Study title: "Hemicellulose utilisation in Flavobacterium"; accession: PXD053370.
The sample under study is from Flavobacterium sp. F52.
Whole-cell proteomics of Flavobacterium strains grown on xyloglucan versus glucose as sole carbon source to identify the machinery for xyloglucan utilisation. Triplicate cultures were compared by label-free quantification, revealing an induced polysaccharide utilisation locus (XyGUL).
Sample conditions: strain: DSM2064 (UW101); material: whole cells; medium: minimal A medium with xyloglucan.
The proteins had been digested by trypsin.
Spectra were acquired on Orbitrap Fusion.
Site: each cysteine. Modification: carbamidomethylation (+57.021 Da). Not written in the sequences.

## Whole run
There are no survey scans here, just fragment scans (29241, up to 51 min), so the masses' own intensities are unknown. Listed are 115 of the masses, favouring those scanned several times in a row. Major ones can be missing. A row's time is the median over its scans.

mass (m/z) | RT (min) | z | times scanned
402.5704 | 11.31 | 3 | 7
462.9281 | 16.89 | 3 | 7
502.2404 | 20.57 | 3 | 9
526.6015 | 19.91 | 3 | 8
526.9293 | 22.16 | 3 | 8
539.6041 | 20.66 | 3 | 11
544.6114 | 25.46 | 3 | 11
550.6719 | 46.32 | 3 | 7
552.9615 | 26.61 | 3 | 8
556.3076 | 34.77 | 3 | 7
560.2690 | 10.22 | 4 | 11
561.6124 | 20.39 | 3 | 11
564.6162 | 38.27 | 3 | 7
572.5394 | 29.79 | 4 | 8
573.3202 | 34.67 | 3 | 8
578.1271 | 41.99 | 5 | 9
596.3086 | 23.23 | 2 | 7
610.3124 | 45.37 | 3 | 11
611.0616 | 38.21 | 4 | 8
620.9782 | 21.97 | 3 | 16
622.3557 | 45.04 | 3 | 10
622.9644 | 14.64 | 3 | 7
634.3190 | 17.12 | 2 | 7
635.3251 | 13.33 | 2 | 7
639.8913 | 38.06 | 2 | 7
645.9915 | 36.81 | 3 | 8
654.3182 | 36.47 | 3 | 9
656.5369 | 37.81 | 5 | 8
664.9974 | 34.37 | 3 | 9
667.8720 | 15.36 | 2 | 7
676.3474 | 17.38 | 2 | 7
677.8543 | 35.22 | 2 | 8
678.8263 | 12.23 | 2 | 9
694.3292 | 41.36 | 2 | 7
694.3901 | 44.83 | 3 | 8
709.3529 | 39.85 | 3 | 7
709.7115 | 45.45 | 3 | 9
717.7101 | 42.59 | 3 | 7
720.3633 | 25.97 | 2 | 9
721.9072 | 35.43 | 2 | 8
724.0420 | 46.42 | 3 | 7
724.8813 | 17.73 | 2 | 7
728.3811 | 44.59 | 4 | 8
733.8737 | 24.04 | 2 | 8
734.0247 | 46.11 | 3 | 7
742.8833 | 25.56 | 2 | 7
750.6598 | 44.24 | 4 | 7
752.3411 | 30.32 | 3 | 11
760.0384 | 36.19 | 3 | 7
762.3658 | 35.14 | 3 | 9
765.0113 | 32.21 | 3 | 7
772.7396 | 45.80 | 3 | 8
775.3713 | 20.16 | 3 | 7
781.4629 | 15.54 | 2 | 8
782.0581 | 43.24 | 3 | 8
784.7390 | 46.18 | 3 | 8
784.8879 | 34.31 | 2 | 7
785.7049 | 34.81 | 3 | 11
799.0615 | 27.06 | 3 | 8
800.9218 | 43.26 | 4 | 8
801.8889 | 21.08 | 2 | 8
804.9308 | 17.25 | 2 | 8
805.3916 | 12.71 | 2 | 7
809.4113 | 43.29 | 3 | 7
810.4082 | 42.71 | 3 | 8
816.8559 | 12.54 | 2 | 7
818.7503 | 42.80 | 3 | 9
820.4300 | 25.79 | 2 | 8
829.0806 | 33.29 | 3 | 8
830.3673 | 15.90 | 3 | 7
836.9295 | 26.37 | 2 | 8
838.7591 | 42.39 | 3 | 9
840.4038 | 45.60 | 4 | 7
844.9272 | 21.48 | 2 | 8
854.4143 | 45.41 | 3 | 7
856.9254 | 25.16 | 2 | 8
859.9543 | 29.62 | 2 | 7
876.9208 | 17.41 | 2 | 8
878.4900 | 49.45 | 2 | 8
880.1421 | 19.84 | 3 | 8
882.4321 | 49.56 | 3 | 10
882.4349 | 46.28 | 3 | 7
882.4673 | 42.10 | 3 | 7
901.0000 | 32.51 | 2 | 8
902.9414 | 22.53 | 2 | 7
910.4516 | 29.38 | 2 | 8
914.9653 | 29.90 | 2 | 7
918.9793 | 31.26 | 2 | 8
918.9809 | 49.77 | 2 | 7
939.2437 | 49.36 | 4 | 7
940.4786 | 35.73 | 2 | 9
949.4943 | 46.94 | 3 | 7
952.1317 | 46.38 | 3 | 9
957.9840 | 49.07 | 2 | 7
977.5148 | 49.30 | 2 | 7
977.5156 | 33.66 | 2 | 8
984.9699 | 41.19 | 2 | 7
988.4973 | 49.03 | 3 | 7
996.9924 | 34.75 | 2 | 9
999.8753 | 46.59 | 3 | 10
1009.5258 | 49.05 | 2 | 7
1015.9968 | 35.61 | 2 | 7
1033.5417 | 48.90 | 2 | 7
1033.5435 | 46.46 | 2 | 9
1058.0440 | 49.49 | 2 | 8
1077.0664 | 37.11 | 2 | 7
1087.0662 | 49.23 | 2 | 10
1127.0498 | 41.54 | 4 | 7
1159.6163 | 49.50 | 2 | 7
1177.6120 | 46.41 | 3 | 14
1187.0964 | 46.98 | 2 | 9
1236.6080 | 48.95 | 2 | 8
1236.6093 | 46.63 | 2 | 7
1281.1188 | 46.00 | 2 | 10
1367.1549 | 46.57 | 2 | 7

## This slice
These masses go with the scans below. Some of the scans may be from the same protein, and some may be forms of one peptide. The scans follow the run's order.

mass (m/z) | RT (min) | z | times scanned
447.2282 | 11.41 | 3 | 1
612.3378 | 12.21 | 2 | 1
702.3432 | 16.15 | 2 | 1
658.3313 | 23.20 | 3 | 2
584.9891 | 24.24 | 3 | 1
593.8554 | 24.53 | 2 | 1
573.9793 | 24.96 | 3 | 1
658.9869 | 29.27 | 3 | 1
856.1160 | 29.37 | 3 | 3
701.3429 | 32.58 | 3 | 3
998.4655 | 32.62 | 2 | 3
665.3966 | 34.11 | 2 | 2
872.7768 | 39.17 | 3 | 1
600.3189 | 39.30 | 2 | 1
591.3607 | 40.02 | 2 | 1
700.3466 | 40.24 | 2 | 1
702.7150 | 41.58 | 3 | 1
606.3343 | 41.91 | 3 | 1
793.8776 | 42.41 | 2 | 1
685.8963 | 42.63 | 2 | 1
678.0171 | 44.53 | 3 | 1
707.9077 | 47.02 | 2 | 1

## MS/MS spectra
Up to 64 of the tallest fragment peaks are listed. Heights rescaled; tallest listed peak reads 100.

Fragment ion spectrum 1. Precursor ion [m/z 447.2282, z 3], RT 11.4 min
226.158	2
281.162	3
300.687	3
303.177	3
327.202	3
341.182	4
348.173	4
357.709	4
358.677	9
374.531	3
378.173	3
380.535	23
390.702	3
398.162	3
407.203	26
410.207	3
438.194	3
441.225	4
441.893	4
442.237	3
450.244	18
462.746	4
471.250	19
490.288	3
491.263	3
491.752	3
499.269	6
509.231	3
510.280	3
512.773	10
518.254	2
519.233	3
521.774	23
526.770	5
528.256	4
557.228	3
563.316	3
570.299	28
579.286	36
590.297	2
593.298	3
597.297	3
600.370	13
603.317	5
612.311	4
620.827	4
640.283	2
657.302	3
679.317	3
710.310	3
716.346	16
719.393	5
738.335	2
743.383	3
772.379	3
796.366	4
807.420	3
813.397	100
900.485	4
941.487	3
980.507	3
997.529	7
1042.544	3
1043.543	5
Rank 1: EAPTKPHEFQR
ID confidence: secure
From: Putative glycosylase (NU08_2019, A0A444VZ28, Flavobacterium anhuiense)
Fragment ions: 813.397 y6, 579.286 y4, 570.299 y9++, 407.203 y6++, 521.774 y8++, 380.535 y9+++, 471.250 y7++, 450.244 y3, 716.346 y5, 512.773 y8-H2O++, 358.677 y5++, 796.366 y6-NH3, 441.225 parent-H2O+++, 941.487 y7, 327.202 int PTK, 303.177 y2, 1042.544 y8, 743.383 b7-H2O

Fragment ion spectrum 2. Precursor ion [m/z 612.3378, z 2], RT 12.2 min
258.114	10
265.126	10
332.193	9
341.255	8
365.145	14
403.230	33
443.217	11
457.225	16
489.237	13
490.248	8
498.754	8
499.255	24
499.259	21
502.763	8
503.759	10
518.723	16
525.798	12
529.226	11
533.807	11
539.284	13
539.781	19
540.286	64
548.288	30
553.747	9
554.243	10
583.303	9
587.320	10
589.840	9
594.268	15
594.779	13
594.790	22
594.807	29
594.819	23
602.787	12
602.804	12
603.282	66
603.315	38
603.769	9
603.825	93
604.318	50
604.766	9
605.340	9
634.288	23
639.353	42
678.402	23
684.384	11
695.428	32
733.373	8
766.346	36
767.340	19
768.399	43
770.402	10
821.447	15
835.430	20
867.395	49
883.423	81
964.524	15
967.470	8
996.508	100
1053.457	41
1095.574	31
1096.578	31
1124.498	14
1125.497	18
Rank 1: KVIDEVHAAGGK
ID confidence: secure
Fragment ions: 996.508 y10, 603.825 parent-NH3++, 883.423 y9, 540.286 y6, 768.399 y8, 639.353 y7, 403.230 y5, 1096.578 y11 13C, 1095.574 y11, 548.288 y11++, 539.781 y11-NH3++, 457.225 int VIDE, 821.447 b7, 539.284 b11++, 684.384 b6, 332.193 y4, 341.255 b3, 490.248 y10-NH3++, 498.754 y10++
Probably mixed in: VAGETYNENAR [z=2] - 489.237 y4, 603.282 y5, 766.346 y6, 867.395 y7, 1053.457 y9, 1124.498 y10

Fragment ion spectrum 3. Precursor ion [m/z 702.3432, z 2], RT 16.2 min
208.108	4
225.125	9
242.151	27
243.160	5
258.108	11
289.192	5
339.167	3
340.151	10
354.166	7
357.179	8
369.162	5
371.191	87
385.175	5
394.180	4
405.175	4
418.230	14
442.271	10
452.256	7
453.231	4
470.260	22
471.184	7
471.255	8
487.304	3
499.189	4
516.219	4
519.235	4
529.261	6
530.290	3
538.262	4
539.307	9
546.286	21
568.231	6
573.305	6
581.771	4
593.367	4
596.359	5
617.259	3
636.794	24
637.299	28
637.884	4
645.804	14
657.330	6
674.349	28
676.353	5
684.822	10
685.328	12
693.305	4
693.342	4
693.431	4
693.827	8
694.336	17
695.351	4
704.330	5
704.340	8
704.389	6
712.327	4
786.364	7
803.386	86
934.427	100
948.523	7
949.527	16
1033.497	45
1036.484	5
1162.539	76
Rank 1: LQEVMEQQEAAK
ID confidence: secure
From: Membrane protein insertase YidC (yidC, A0ABY0LIV7, Flavobacterium anhuiense)
Fragment ions: 934.427 y8, 371.191 b3, 803.386 y7, 1162.539 y10, 1033.497 y9, 637.299 y11-NH3++, 674.349 y6, 242.151 b2, 636.794 y11-H2O++, 470.260 b4, 546.286 y5, 418.230 y4, 645.804 y11++, 258.108 int QE, 225.125 b2-NH3, 357.179 int QEV, 693.827 parent-NH3++, 786.364 y7-NH3, 452.256 b4-H2O, 354.166 b3-NH3, 529.261 y5-NH3, 289.192 y3, 712.327 b6-H2O, 453.231 b4-NH3, 581.771 y10++, 693.342 parent-H2O++, 339.167 int QEV-H2O

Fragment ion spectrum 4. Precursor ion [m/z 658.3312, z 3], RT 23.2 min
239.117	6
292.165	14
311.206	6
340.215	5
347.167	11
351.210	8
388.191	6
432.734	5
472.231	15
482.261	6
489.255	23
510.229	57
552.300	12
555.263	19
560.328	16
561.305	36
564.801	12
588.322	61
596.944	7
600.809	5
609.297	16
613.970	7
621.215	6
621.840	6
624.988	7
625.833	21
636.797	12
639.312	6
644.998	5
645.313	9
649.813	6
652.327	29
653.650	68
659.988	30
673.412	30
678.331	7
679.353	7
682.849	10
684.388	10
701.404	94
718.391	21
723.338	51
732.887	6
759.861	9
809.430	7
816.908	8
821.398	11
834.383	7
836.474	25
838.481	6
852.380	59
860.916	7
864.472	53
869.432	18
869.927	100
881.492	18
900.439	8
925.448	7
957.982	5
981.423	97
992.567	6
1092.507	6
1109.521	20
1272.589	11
Rank 1: RFNAVIYKEENVYGDR
ID confidence: secure
Fragment ions: 981.423 y8, 701.404 b6, 588.322 b5, 852.380 y7, 510.229 y4, 864.472 b7, 723.338 y6, 561.305 b9++, 673.412 a6, 652.327 parent-H2O+++, 836.474 a7, 489.255 b4, 625.833 b10++, 1109.521 y9, 555.263 y9++, 609.297 y5, 560.328 a5, 472.231 b4-NH3, 292.165 int YK, 552.300 b9-H2O++, 636.797 y10++, 347.167 y3, 1272.589 y10, 684.388 b6-NH3, 682.849 b11++, 351.210 b6++, 900.439 y15-NH3++, 834.383 y7-H2O, 992.567 b8, 1092.507 y9-NH3, 432.734 b7++

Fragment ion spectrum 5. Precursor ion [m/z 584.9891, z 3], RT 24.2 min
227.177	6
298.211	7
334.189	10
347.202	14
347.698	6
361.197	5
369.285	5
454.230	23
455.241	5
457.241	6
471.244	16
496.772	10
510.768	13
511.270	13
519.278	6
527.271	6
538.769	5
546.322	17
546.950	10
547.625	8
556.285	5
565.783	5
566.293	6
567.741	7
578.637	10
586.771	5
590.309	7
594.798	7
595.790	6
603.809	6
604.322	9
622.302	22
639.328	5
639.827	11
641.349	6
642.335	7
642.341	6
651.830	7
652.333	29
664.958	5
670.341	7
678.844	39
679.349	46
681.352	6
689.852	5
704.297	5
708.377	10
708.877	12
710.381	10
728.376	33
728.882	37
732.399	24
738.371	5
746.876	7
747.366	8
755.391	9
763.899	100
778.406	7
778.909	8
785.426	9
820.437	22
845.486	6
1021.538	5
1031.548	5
Rank 1: LLAVINSQEHFEKPK
ID confidence: probable
Fragment ions: 763.899 y13++, 679.349 y11++ 13C, 678.844 y11++, 728.882 y12++ 13C, 728.376 y12++, 622.302 y10++, 820.437 y14++, 755.391 y13-NH3++, 785.426 y6, 298.211 b3, 227.177 b2

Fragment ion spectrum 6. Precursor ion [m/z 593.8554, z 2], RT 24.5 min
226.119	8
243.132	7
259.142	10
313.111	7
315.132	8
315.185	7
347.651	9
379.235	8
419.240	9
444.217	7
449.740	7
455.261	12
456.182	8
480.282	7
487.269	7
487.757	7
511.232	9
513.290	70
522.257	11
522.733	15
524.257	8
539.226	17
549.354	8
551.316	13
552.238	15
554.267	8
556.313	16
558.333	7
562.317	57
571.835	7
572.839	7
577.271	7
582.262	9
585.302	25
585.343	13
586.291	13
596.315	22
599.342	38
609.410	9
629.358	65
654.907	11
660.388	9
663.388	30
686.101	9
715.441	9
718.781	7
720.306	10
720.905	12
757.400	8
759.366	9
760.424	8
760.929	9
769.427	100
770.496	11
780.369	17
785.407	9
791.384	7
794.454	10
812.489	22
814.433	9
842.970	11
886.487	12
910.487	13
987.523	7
Rank 1: not identified

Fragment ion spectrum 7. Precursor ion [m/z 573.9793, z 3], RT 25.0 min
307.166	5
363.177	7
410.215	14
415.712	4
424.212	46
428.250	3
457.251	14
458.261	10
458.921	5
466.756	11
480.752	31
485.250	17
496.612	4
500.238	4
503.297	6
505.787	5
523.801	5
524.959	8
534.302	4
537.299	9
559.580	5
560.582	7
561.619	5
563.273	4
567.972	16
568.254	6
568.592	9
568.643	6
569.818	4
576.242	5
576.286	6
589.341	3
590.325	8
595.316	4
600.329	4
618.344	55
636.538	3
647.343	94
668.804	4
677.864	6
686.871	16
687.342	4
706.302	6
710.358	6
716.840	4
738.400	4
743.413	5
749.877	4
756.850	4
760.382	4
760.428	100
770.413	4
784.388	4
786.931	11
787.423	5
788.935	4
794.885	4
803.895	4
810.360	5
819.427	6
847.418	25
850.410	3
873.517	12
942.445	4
Rank 1: FSLHPAGHIIGSSQIR
ID confidence: secure
Fragment ions: 760.428 y7, 647.343 y6, 618.344 y12++, 424.212 b8++, 480.752 b9++, 847.418 b8, 485.250 b4, 567.972 parent-H2O+++, 686.871 y13++, 457.251 a4, 873.517 y8, 786.931 y15++, 537.299 b10++, 524.959 y15+++, 590.325 y5, 363.177 int HPAG, 677.864 y13-H2O++, 819.427 a8, 503.297 y4, 710.358 b7, 743.413 y14++, 505.787 y9++, 569.818 y11++, 534.302 y10++, 428.250 y8-H2O++, 589.341 int PAGHII

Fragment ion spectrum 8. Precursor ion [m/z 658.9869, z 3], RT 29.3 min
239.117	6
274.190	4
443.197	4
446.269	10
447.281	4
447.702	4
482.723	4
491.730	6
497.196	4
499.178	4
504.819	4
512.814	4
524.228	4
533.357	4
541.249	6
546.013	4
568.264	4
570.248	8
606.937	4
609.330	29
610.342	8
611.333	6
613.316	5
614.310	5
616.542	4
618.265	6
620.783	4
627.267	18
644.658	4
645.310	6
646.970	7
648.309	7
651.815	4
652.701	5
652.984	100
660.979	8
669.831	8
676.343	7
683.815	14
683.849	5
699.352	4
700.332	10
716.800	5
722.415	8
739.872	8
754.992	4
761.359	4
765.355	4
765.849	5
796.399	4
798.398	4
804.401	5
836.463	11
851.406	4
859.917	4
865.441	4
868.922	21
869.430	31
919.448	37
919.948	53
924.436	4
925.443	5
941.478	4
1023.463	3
Rank 1: HTEERDELENLYATVR
ID confidence: secure
Fragment ions: 652.984 parent-H2O+++, 919.948 y15++ 13C, 919.448 y15++, 869.430 y14++ 13C, 609.330 y5, 868.922 y14++, 627.267 b10++, 683.815 b11++, 836.463 y7, 446.269 y4, 739.872 y12++, 570.248 b9++, 722.415 y6, 239.117 b2, 618.265 b10-H2O++, 804.401 y13++, 765.355 b12++, 859.917 y14-H2O++, 851.406 b14++, 497.196 b4, 274.190 y2

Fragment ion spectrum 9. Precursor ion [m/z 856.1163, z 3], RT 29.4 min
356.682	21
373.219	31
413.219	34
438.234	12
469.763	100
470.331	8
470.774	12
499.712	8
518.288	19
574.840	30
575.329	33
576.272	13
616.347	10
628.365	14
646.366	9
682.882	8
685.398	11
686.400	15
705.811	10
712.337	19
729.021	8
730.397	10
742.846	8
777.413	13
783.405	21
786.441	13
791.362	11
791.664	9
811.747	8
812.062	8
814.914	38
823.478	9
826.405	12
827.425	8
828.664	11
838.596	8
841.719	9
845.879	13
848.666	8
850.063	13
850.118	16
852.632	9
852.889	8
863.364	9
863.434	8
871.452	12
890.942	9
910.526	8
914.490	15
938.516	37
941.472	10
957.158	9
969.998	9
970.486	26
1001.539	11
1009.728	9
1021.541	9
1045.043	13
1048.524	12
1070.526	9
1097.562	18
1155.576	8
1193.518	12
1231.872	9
Rank 1: RTGYPHLLPITNSDSQTGGVVPTR
ID confidence: secure
Fragment ions: 469.763 b8++, 814.914 y16++, 938.516 b8, 413.219 b7++, 373.219 y3, 574.840 b10++, 783.405 b14++, 356.682 b6++, 518.288 b9++, 1097.562 b21++, 850.118 parent-H2O+++, 914.490 y9, 628.365 y6, 786.441 y8, 1045.043 y20++, 871.452 y17++, 1001.539 y10, 685.398 y7, 616.347 b11-H2O++, 941.472 b17++, 890.942 b16++, 969.998 b18++, 910.526 a8

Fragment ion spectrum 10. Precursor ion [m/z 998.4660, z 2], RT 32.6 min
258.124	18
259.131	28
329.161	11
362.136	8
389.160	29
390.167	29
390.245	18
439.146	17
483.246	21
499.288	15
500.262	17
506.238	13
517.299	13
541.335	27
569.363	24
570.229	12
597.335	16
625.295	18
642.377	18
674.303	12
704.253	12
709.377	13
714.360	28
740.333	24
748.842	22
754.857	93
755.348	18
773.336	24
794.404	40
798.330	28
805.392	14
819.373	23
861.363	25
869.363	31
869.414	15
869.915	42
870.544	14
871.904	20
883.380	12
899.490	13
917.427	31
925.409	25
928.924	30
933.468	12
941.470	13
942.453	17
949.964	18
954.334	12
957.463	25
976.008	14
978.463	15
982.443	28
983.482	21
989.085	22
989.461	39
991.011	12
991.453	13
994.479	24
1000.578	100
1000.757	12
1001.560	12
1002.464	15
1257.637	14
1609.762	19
Rank 1: AWMVHDGEIYNYQELK
ID confidence: secure
From: asparagine synthase (glutamine-hydrolyzing) (NU08_2478, A0A444VY17, Flavobacterium anhuiense)
Fragment ions: 754.857 y12++, 869.915 y14++, 794.404 y6, 989.461 parent-H2O++, 389.160 b3, 957.463 y7, 925.409 b15++, 740.333 b6, 625.295 b5, 258.124 b2, 500.262 y4-NH3, 499.288 y4-H2O, 517.299 y4

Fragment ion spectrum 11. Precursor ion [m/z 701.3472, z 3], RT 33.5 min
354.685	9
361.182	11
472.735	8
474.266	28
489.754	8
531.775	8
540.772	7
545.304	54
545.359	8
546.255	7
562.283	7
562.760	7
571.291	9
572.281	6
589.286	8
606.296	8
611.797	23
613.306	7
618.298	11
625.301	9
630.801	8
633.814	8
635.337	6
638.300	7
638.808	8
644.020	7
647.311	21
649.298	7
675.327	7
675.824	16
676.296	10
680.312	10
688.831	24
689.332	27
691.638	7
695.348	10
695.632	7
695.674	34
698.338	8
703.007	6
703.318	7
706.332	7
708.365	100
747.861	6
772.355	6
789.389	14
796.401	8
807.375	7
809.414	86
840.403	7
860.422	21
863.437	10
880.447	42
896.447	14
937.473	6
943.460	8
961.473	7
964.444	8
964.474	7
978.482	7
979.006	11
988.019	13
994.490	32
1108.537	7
Rank 1: FKNNN[+0.9840]GIATFNATYALGER
ID confidence: favoured
Next best: FKNN[+0.9840]NGIATFNATYALGER - outside chance; FKN[+0.9840]NNGIATFNATYALGER - outside chance
Fragment ions (top candidate): 708.365 y6, 809.414 y7, 545.304 y5, 880.447 y8, 695.674 parent-NH3+++, 994.490 y9, 474.266 y4, 689.332 b13-NH3++, 688.831 b13-H2O++, 611.797 b11++, 860.422 b8, 647.311 b12++, 789.389 b7, 361.182 y3, 863.437 y8-NH3, 676.296 b6, 695.348 parent-H2O+++, 354.685 y6++, 571.291 y10++, 472.735 b9-NH3++, 638.808 b12-NH3++, 943.460 b9-H2O, 1108.537 b10, 546.255 b10-NH3++, 613.306 y11-NH3++, 961.473 b9, 638.300 b12-H2O++, 562.283 y10-H2O++, 964.474 b18++, 772.355 b7-NH3

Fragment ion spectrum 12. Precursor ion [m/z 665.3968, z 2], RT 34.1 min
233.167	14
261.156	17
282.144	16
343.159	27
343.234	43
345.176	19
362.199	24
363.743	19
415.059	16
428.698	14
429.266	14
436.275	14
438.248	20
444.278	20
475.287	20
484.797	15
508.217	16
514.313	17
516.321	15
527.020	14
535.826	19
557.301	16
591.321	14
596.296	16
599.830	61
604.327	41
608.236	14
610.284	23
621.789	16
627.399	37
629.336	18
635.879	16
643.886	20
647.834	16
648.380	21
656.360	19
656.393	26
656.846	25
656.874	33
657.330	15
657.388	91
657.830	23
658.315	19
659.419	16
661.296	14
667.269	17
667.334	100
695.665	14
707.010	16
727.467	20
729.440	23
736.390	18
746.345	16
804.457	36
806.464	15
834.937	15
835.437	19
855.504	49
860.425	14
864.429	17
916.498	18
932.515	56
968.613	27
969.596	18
Rank 1: RFPIIVEITNK
ID confidence: probable
From: Ig-like domain-containing protein (SAMN02927916_4205, A0ABY0M2S4, Flavobacterium anhuiense)
Fragment ions: 855.504 b7, 604.327 y5, 627.399 b5, 656.874 parent-NH3++, 656.393 parent-H2O++, 362.199 y3, 475.287 y4, 363.743 b6++, 345.176 y3-NH3, 261.156 y2, 514.313 b4, 484.797 b8++

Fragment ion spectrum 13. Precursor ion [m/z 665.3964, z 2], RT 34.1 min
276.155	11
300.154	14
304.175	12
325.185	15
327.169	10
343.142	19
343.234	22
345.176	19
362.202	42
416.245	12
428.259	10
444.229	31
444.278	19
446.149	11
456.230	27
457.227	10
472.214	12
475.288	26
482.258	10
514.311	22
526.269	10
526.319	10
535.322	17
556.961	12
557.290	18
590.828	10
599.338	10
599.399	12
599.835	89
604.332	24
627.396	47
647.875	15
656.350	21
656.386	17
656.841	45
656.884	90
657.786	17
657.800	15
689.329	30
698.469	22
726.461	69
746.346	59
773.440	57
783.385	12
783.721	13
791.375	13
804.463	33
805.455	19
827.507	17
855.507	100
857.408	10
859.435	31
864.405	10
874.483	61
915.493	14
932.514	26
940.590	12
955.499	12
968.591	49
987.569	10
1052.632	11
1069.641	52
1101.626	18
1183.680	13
The same precursor as scan 12 and at about the same time. The peaks in common include scan 12's b4, b5, b7, y3, y4 and y5.
Rank 1: RFPIIVEITNK
ID confidence: probable
From: Ig-like domain-containing protein (SAMN02927916_4205, A0ABY0M2S4, Flavobacterium anhuiense)
Fragment ions: 855.507 b7, 656.884 parent-NH3++, 726.461 b6, 1069.641 b9, 968.591 b8, 627.396 b5, 362.202 y3, 475.288 y4, 604.332 y5, 698.469 a6, 514.311 b4, 345.176 y3-NH3, 656.386 parent-H2O++, 535.322 b9++, 827.507 a7, 1183.680 b10, 599.399 a5, 304.175 b2, 940.590 a8, 428.259 b7++, 526.319 b9-H2O++
Probably mixed in: MPNLTGIEVVEK [z=2] - 276.155 y2, 343.142 b3, 456.230 b4, 773.440 y7, 874.483 y8, 987.569 y9

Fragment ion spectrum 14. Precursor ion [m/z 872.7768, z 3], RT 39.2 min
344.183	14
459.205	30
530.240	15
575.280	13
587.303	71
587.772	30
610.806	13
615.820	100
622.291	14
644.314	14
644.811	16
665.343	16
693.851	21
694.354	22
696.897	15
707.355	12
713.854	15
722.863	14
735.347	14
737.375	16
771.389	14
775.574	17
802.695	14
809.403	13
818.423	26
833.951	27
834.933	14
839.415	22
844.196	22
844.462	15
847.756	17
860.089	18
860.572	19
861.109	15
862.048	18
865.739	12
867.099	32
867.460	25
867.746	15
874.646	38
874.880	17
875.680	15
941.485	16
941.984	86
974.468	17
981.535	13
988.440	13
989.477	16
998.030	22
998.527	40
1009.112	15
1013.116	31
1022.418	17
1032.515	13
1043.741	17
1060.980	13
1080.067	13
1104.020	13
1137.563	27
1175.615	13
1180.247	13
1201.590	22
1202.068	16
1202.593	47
Rank 1: TLEDYLKKNYGSYNYLSILYR
ID confidence: uncertain
From: Tyrosine-type recombinase/integrase (JJC05_08080, A0A8G0PB20, Flavobacterium columnare), if the peptide is right
Fragment ions: 998.527 y16++ 13C, 867.099 parent-NH3+++, 459.205 b4, 998.030 y16++, 1201.590 y19++, 974.468 b16-H2O++, 941.485 y15++, 344.183 b3, 735.347 b6, 707.355 a6

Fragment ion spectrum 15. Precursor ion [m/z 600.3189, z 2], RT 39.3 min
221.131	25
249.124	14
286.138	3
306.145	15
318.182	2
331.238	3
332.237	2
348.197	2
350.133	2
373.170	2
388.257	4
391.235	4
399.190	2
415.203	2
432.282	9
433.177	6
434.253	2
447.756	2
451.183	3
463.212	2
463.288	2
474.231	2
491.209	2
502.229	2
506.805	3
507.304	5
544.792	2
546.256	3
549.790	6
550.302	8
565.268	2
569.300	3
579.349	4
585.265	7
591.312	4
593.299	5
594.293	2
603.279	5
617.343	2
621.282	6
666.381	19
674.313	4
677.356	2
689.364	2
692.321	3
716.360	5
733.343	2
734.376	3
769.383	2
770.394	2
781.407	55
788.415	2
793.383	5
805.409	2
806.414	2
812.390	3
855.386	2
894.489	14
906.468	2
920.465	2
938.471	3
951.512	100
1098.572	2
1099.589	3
Rank 1: TFGIDSFTLAK
ID confidence: secure
Fragment ions: 951.512 y9, 781.407 y7, 221.131 a2, 666.381 y6, 306.145 b3, 249.124 b2, 894.489 y8, 432.282 y4, 549.790 y10++, 621.282 b6, 603.279 b6-H2O, 579.349 y5, 591.312 parent-H2O++, 331.238 y3, 451.183 int DSFT, 286.138 int GID, 373.170 int GIDS, 447.756 y8++, 318.182 int FGI, 350.133 int DSF, 1098.572 y10

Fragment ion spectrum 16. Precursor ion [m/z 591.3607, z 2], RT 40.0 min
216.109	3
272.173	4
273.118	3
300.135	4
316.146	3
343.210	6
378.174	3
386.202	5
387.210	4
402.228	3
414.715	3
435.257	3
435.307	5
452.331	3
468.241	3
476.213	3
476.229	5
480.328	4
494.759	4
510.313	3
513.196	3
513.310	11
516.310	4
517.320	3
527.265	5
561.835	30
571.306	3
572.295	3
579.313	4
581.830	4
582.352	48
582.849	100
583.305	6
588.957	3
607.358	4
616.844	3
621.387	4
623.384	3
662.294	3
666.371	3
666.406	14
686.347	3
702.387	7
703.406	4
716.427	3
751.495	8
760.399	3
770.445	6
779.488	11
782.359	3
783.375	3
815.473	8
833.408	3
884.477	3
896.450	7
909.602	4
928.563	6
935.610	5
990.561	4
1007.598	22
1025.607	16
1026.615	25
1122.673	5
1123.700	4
Rank 1: RPLLWILDR
ID confidence: secure
From: Phosphatidylglycerol--prolipoprotein diacylglyceryl transferase (lgt_1, A0AAC9GHW9, Flavobacterium anhuiense)
Fragment ions: 582.849 parent-NH3++, 582.352 parent-H2O++, 1007.598 b8, 1025.607 y8, 666.406 b5, 513.310 y8++, 779.488 b6, 815.473 y6, 751.495 a6, 702.387 y5, 928.563 y7, 386.202 y3-NH3, 516.310 y4, 480.328 b4, 990.561 b8-NH3, 623.384 int PLLWI, 273.118 y2-NH3, 452.331 a4

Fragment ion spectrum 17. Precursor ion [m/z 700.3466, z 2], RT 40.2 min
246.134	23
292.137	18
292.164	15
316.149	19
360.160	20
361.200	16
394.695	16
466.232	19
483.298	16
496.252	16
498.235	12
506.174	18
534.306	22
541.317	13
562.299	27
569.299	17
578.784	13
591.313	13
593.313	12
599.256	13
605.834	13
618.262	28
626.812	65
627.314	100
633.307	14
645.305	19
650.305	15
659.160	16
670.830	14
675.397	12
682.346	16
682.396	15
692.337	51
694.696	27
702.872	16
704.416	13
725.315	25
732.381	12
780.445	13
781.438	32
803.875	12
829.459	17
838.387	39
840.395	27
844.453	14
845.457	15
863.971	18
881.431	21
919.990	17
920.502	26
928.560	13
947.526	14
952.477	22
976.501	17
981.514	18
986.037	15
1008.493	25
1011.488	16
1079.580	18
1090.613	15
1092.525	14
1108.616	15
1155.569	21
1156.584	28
Rank 1: FPFGLIQGDDYK
ID confidence: probable
Fragment ions: 627.314 y11++ 13C, 626.812 y11++, 838.387 y7, 562.299 b5, 1008.493 y9, 725.315 y6, 534.306 a5, 1155.569 y10, 292.164 y2-H2O, 675.397 b6

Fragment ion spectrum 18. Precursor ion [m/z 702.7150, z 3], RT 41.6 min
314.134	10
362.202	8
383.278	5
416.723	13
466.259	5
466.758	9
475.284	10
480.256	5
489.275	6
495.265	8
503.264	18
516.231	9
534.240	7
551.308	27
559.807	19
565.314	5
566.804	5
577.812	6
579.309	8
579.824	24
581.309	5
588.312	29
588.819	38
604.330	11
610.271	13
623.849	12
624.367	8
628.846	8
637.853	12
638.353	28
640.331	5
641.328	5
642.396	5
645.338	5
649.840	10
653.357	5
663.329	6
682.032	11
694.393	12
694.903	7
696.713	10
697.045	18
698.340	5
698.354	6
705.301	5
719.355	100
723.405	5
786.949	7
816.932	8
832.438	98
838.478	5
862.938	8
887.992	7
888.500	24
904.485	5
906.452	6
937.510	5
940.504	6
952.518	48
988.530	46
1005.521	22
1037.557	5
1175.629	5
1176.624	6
Rank 1: TTETTKPFVLGVIDEIQSK
ID confidence: secure
Fragment ions: 719.355 y6, 832.438 y7, 952.518 y17++, 988.530 y9, 588.819 b11++ 13C, 588.312 b11++, 551.308 y10++, 1005.521 b9, 559.807 b10++, 503.264 b9++, 697.045 parent-NH3+++, 416.723 y7++, 694.393 b13++, 637.853 b12++, 604.330 y5, 696.713 parent-H2O+++, 475.284 y4, 314.134 b3-H2O, 516.231 b5-H2O, 579.309 b11-H2O++, 628.846 b12-H2O++, 362.202 y3, 887.992 y16++, 534.240 b5, 786.949 y14++, 906.452 b8, 1176.624 b11 13C, 1175.629 b11, 466.259 y8++

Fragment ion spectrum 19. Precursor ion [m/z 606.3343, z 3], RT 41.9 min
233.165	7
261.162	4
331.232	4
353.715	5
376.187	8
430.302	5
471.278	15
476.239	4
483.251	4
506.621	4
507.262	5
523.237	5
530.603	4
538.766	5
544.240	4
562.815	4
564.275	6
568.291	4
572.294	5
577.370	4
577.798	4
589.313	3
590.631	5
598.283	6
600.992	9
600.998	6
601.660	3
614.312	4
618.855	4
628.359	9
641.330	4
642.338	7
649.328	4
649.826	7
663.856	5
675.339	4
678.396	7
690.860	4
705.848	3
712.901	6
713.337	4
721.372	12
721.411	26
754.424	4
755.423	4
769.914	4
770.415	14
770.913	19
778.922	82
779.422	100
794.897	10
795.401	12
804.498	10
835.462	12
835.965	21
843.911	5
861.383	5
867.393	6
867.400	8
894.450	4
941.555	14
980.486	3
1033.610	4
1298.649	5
Rank 1: FLDSVNSLHNIFVAIK
ID confidence: secure
Fragment ions: 779.422 y14++ 13C, 778.922 y14++, 721.411 y13++, 835.965 y15++ 13C, 770.913 b14-H2O++ 13C, 471.278 y8++, 770.415 b14-H2O++, 941.555 y8, 835.462 y15++, 804.498 y7, 628.359 y11++, 376.187 b3, 233.165 a2, 564.275 b10++, 712.901 y13-NH3++, 430.302 y4, 507.262 b9++, 577.370 y5, 261.162 b2, 331.232 y3, 769.914 y14-H2O++

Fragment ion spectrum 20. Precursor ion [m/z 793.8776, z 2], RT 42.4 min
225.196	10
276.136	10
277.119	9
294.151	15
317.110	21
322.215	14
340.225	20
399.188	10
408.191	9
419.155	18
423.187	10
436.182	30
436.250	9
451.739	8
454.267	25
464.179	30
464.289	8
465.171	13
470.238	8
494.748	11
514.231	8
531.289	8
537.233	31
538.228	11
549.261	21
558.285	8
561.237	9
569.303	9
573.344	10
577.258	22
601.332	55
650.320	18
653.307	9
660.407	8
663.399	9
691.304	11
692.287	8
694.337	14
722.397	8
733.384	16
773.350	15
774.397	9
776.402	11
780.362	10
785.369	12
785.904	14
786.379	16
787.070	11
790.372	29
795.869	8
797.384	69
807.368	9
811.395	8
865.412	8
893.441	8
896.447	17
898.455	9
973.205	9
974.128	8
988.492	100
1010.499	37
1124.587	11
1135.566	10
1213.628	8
Rank 1: SNDFLNVFLNEM[+15.9949]K
ID confidence: secure
Fragment ions: 797.384 y6, 1010.499 y8, 537.233 y4, 436.182 a4, 464.179 b4, 790.372 b7, 577.258 b5, 317.110 b3, 650.320 y5, 896.447 y7, 733.384 y6-CH4SO, 773.350 b7-NH3, 294.151 y2, 785.369 parent-NH3++, 691.304 b6, 423.187 y3, 780.362 y6-NH3, 276.136 y2-H2O, 277.119 y2-NH3

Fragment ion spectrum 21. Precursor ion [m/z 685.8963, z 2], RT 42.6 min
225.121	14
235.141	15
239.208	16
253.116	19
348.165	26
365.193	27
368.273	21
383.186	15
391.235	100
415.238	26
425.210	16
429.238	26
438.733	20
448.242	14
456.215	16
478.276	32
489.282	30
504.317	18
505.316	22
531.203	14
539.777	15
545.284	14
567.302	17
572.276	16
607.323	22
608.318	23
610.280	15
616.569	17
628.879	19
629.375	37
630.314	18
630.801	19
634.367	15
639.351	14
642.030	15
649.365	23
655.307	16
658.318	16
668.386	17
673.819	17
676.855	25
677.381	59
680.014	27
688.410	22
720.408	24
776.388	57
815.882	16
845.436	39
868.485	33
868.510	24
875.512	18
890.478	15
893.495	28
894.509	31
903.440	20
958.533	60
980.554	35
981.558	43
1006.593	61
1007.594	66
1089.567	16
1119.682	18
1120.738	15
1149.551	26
Rank 1: NHLLEIFLPFK
ID confidence: secure
From: Phosphatidylglycerol--prolipoprotein diacylglyceryl transferase (lgt_1, A0AAC9GHW9, Flavobacterium anhuiense)
Fragment ions: 391.235 y3, 1007.594 y8 13C, 1006.593 y8, 677.381 parent-NH3++, 981.558 b8 13C, 980.554 b8, 478.276 b4, 893.495 y7, 365.193 b3, 348.165 b3-NH3, 720.408 b6, 607.323 b5, 628.879 y10++, 1119.682 y9, 504.317 y4, 875.512 y7-H2O, 634.367 y5-NH3

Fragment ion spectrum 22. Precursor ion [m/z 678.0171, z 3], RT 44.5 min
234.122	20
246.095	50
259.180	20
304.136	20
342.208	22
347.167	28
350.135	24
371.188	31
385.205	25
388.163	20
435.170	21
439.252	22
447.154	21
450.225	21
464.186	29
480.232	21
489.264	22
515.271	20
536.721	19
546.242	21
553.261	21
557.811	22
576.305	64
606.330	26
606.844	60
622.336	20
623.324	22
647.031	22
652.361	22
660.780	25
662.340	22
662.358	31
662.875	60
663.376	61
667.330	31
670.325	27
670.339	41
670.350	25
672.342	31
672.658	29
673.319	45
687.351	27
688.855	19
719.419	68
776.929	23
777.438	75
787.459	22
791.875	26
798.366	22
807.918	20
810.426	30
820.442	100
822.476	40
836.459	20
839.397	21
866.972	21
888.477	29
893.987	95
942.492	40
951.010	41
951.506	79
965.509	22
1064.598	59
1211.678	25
Rank 1: MNFSDILFIEGLKDYVK
ID confidence: secure
Fragment ions: 820.442 y14++, 893.987 y15++, 951.506 y8, 719.419 y12++, 663.376 y11++ 13C, 662.875 y11++, 1064.598 y9, 246.095 b2, 951.010 y16++, 942.492 y16-NH3++, 822.476 y7, 672.342 parent-NH3+++, 606.330 y10++, 1211.678 y10, 350.135 int FSD, 776.929 y13++, 652.361 y5

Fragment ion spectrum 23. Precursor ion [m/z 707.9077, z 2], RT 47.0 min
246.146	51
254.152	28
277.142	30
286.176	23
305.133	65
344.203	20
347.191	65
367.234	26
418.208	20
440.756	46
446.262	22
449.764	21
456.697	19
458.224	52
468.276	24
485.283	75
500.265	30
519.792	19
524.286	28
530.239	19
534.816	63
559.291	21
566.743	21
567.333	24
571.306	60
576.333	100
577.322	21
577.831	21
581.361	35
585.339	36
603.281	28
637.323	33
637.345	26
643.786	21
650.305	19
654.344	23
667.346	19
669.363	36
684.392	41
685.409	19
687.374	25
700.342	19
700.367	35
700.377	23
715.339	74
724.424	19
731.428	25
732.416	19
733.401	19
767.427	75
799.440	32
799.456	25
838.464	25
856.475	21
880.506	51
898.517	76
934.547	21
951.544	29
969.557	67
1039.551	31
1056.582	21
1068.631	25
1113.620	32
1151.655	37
Rank 1: LLNTEITLAVTLN
ID confidence: secure
Fragment ions: 898.517 b8, 767.427 b7-H2O, 969.557 b9, 347.191 y3, 571.306 b5, 458.224 int LNTE, 246.146 y2, 880.506 b8-H2O, 684.392 b6, 1151.655 b11-H2O, 500.265 y5-NH3, 951.544 b9-H2O, 1068.631 b10, 731.428 y7, 286.176 int TLA, 446.262 y4, 1056.582 y10-H2O

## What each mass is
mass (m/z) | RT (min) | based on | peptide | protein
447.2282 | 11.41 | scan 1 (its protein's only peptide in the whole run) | EAPTKPHEFQR | Putative glycosylase (A0A444VZ28) (rests on one peptide)
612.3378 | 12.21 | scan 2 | KVIDEVHAAGGK | -
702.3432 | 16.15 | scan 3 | LQEVMEQQEAAK | yidC
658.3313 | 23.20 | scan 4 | RFNAVIYKEENVYGDR | -
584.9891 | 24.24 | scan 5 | LLAVINSQEHFEKPK | -
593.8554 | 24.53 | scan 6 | unknown | -
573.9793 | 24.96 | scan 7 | FSLHPAGHIIGSSQIR | -
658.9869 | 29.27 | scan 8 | HTEERDELENLYATVR | -
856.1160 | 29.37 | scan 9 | RTGYPHLLPITNSDSQTGGVVPTR | -
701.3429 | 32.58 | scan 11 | FKNNN[+0.9840]GIATFNATYALGER (site uncertain) | -
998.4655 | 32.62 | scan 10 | AWMVHDGEIYNYQELK | asparagine synthase (glutamine-hydrolyzing) (A0A444VY17)
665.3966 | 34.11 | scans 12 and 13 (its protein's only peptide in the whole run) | RFPIIVEITNK | Ig-like domain-containing protein (A0ABY0M2S4) (rests on one peptide)
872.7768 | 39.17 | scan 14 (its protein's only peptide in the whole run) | TLEDYLKKNYGSYNYLSILYR (only a guess) | Tyrosine-type recombinase/integrase (A0A8G0PB20), if the peptide is right (rests on one peptide)
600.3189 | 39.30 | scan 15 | TFGIDSFTLAK | -
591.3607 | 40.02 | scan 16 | RPLLWILDR | Phosphatidylglycerol--prolipoprotein diacylglyceryl transferase (A0AAC9GHW9)
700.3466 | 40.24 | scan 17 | FPFGLIQGDDYK | -
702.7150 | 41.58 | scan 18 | TTETTKPFVLGVIDEIQSK | -
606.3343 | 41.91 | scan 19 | FLDSVNSLHNIFVAIK | -
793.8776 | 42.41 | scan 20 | SNDFLNVFLNEM[+15.9949]K | -
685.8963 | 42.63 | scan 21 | NHLLEIFLPFK | Phosphatidylglycerol--prolipoprotein diacylglyceryl transferase (A0AAC9GHW9)
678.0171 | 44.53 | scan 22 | MNFSDILFIEGLKDYVK | -
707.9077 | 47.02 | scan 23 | LLNTEITLAVTLN | -

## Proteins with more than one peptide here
- Scans 16 and 21: 2 peptides of Phosphatidylglycerol--prolipoprotein diacylglyceryl transferase (lgt_1, A0AAC9GHW9, Flavobacterium anhuiense). These scans cover residues 84-94 and 130-138 of its 310 residues.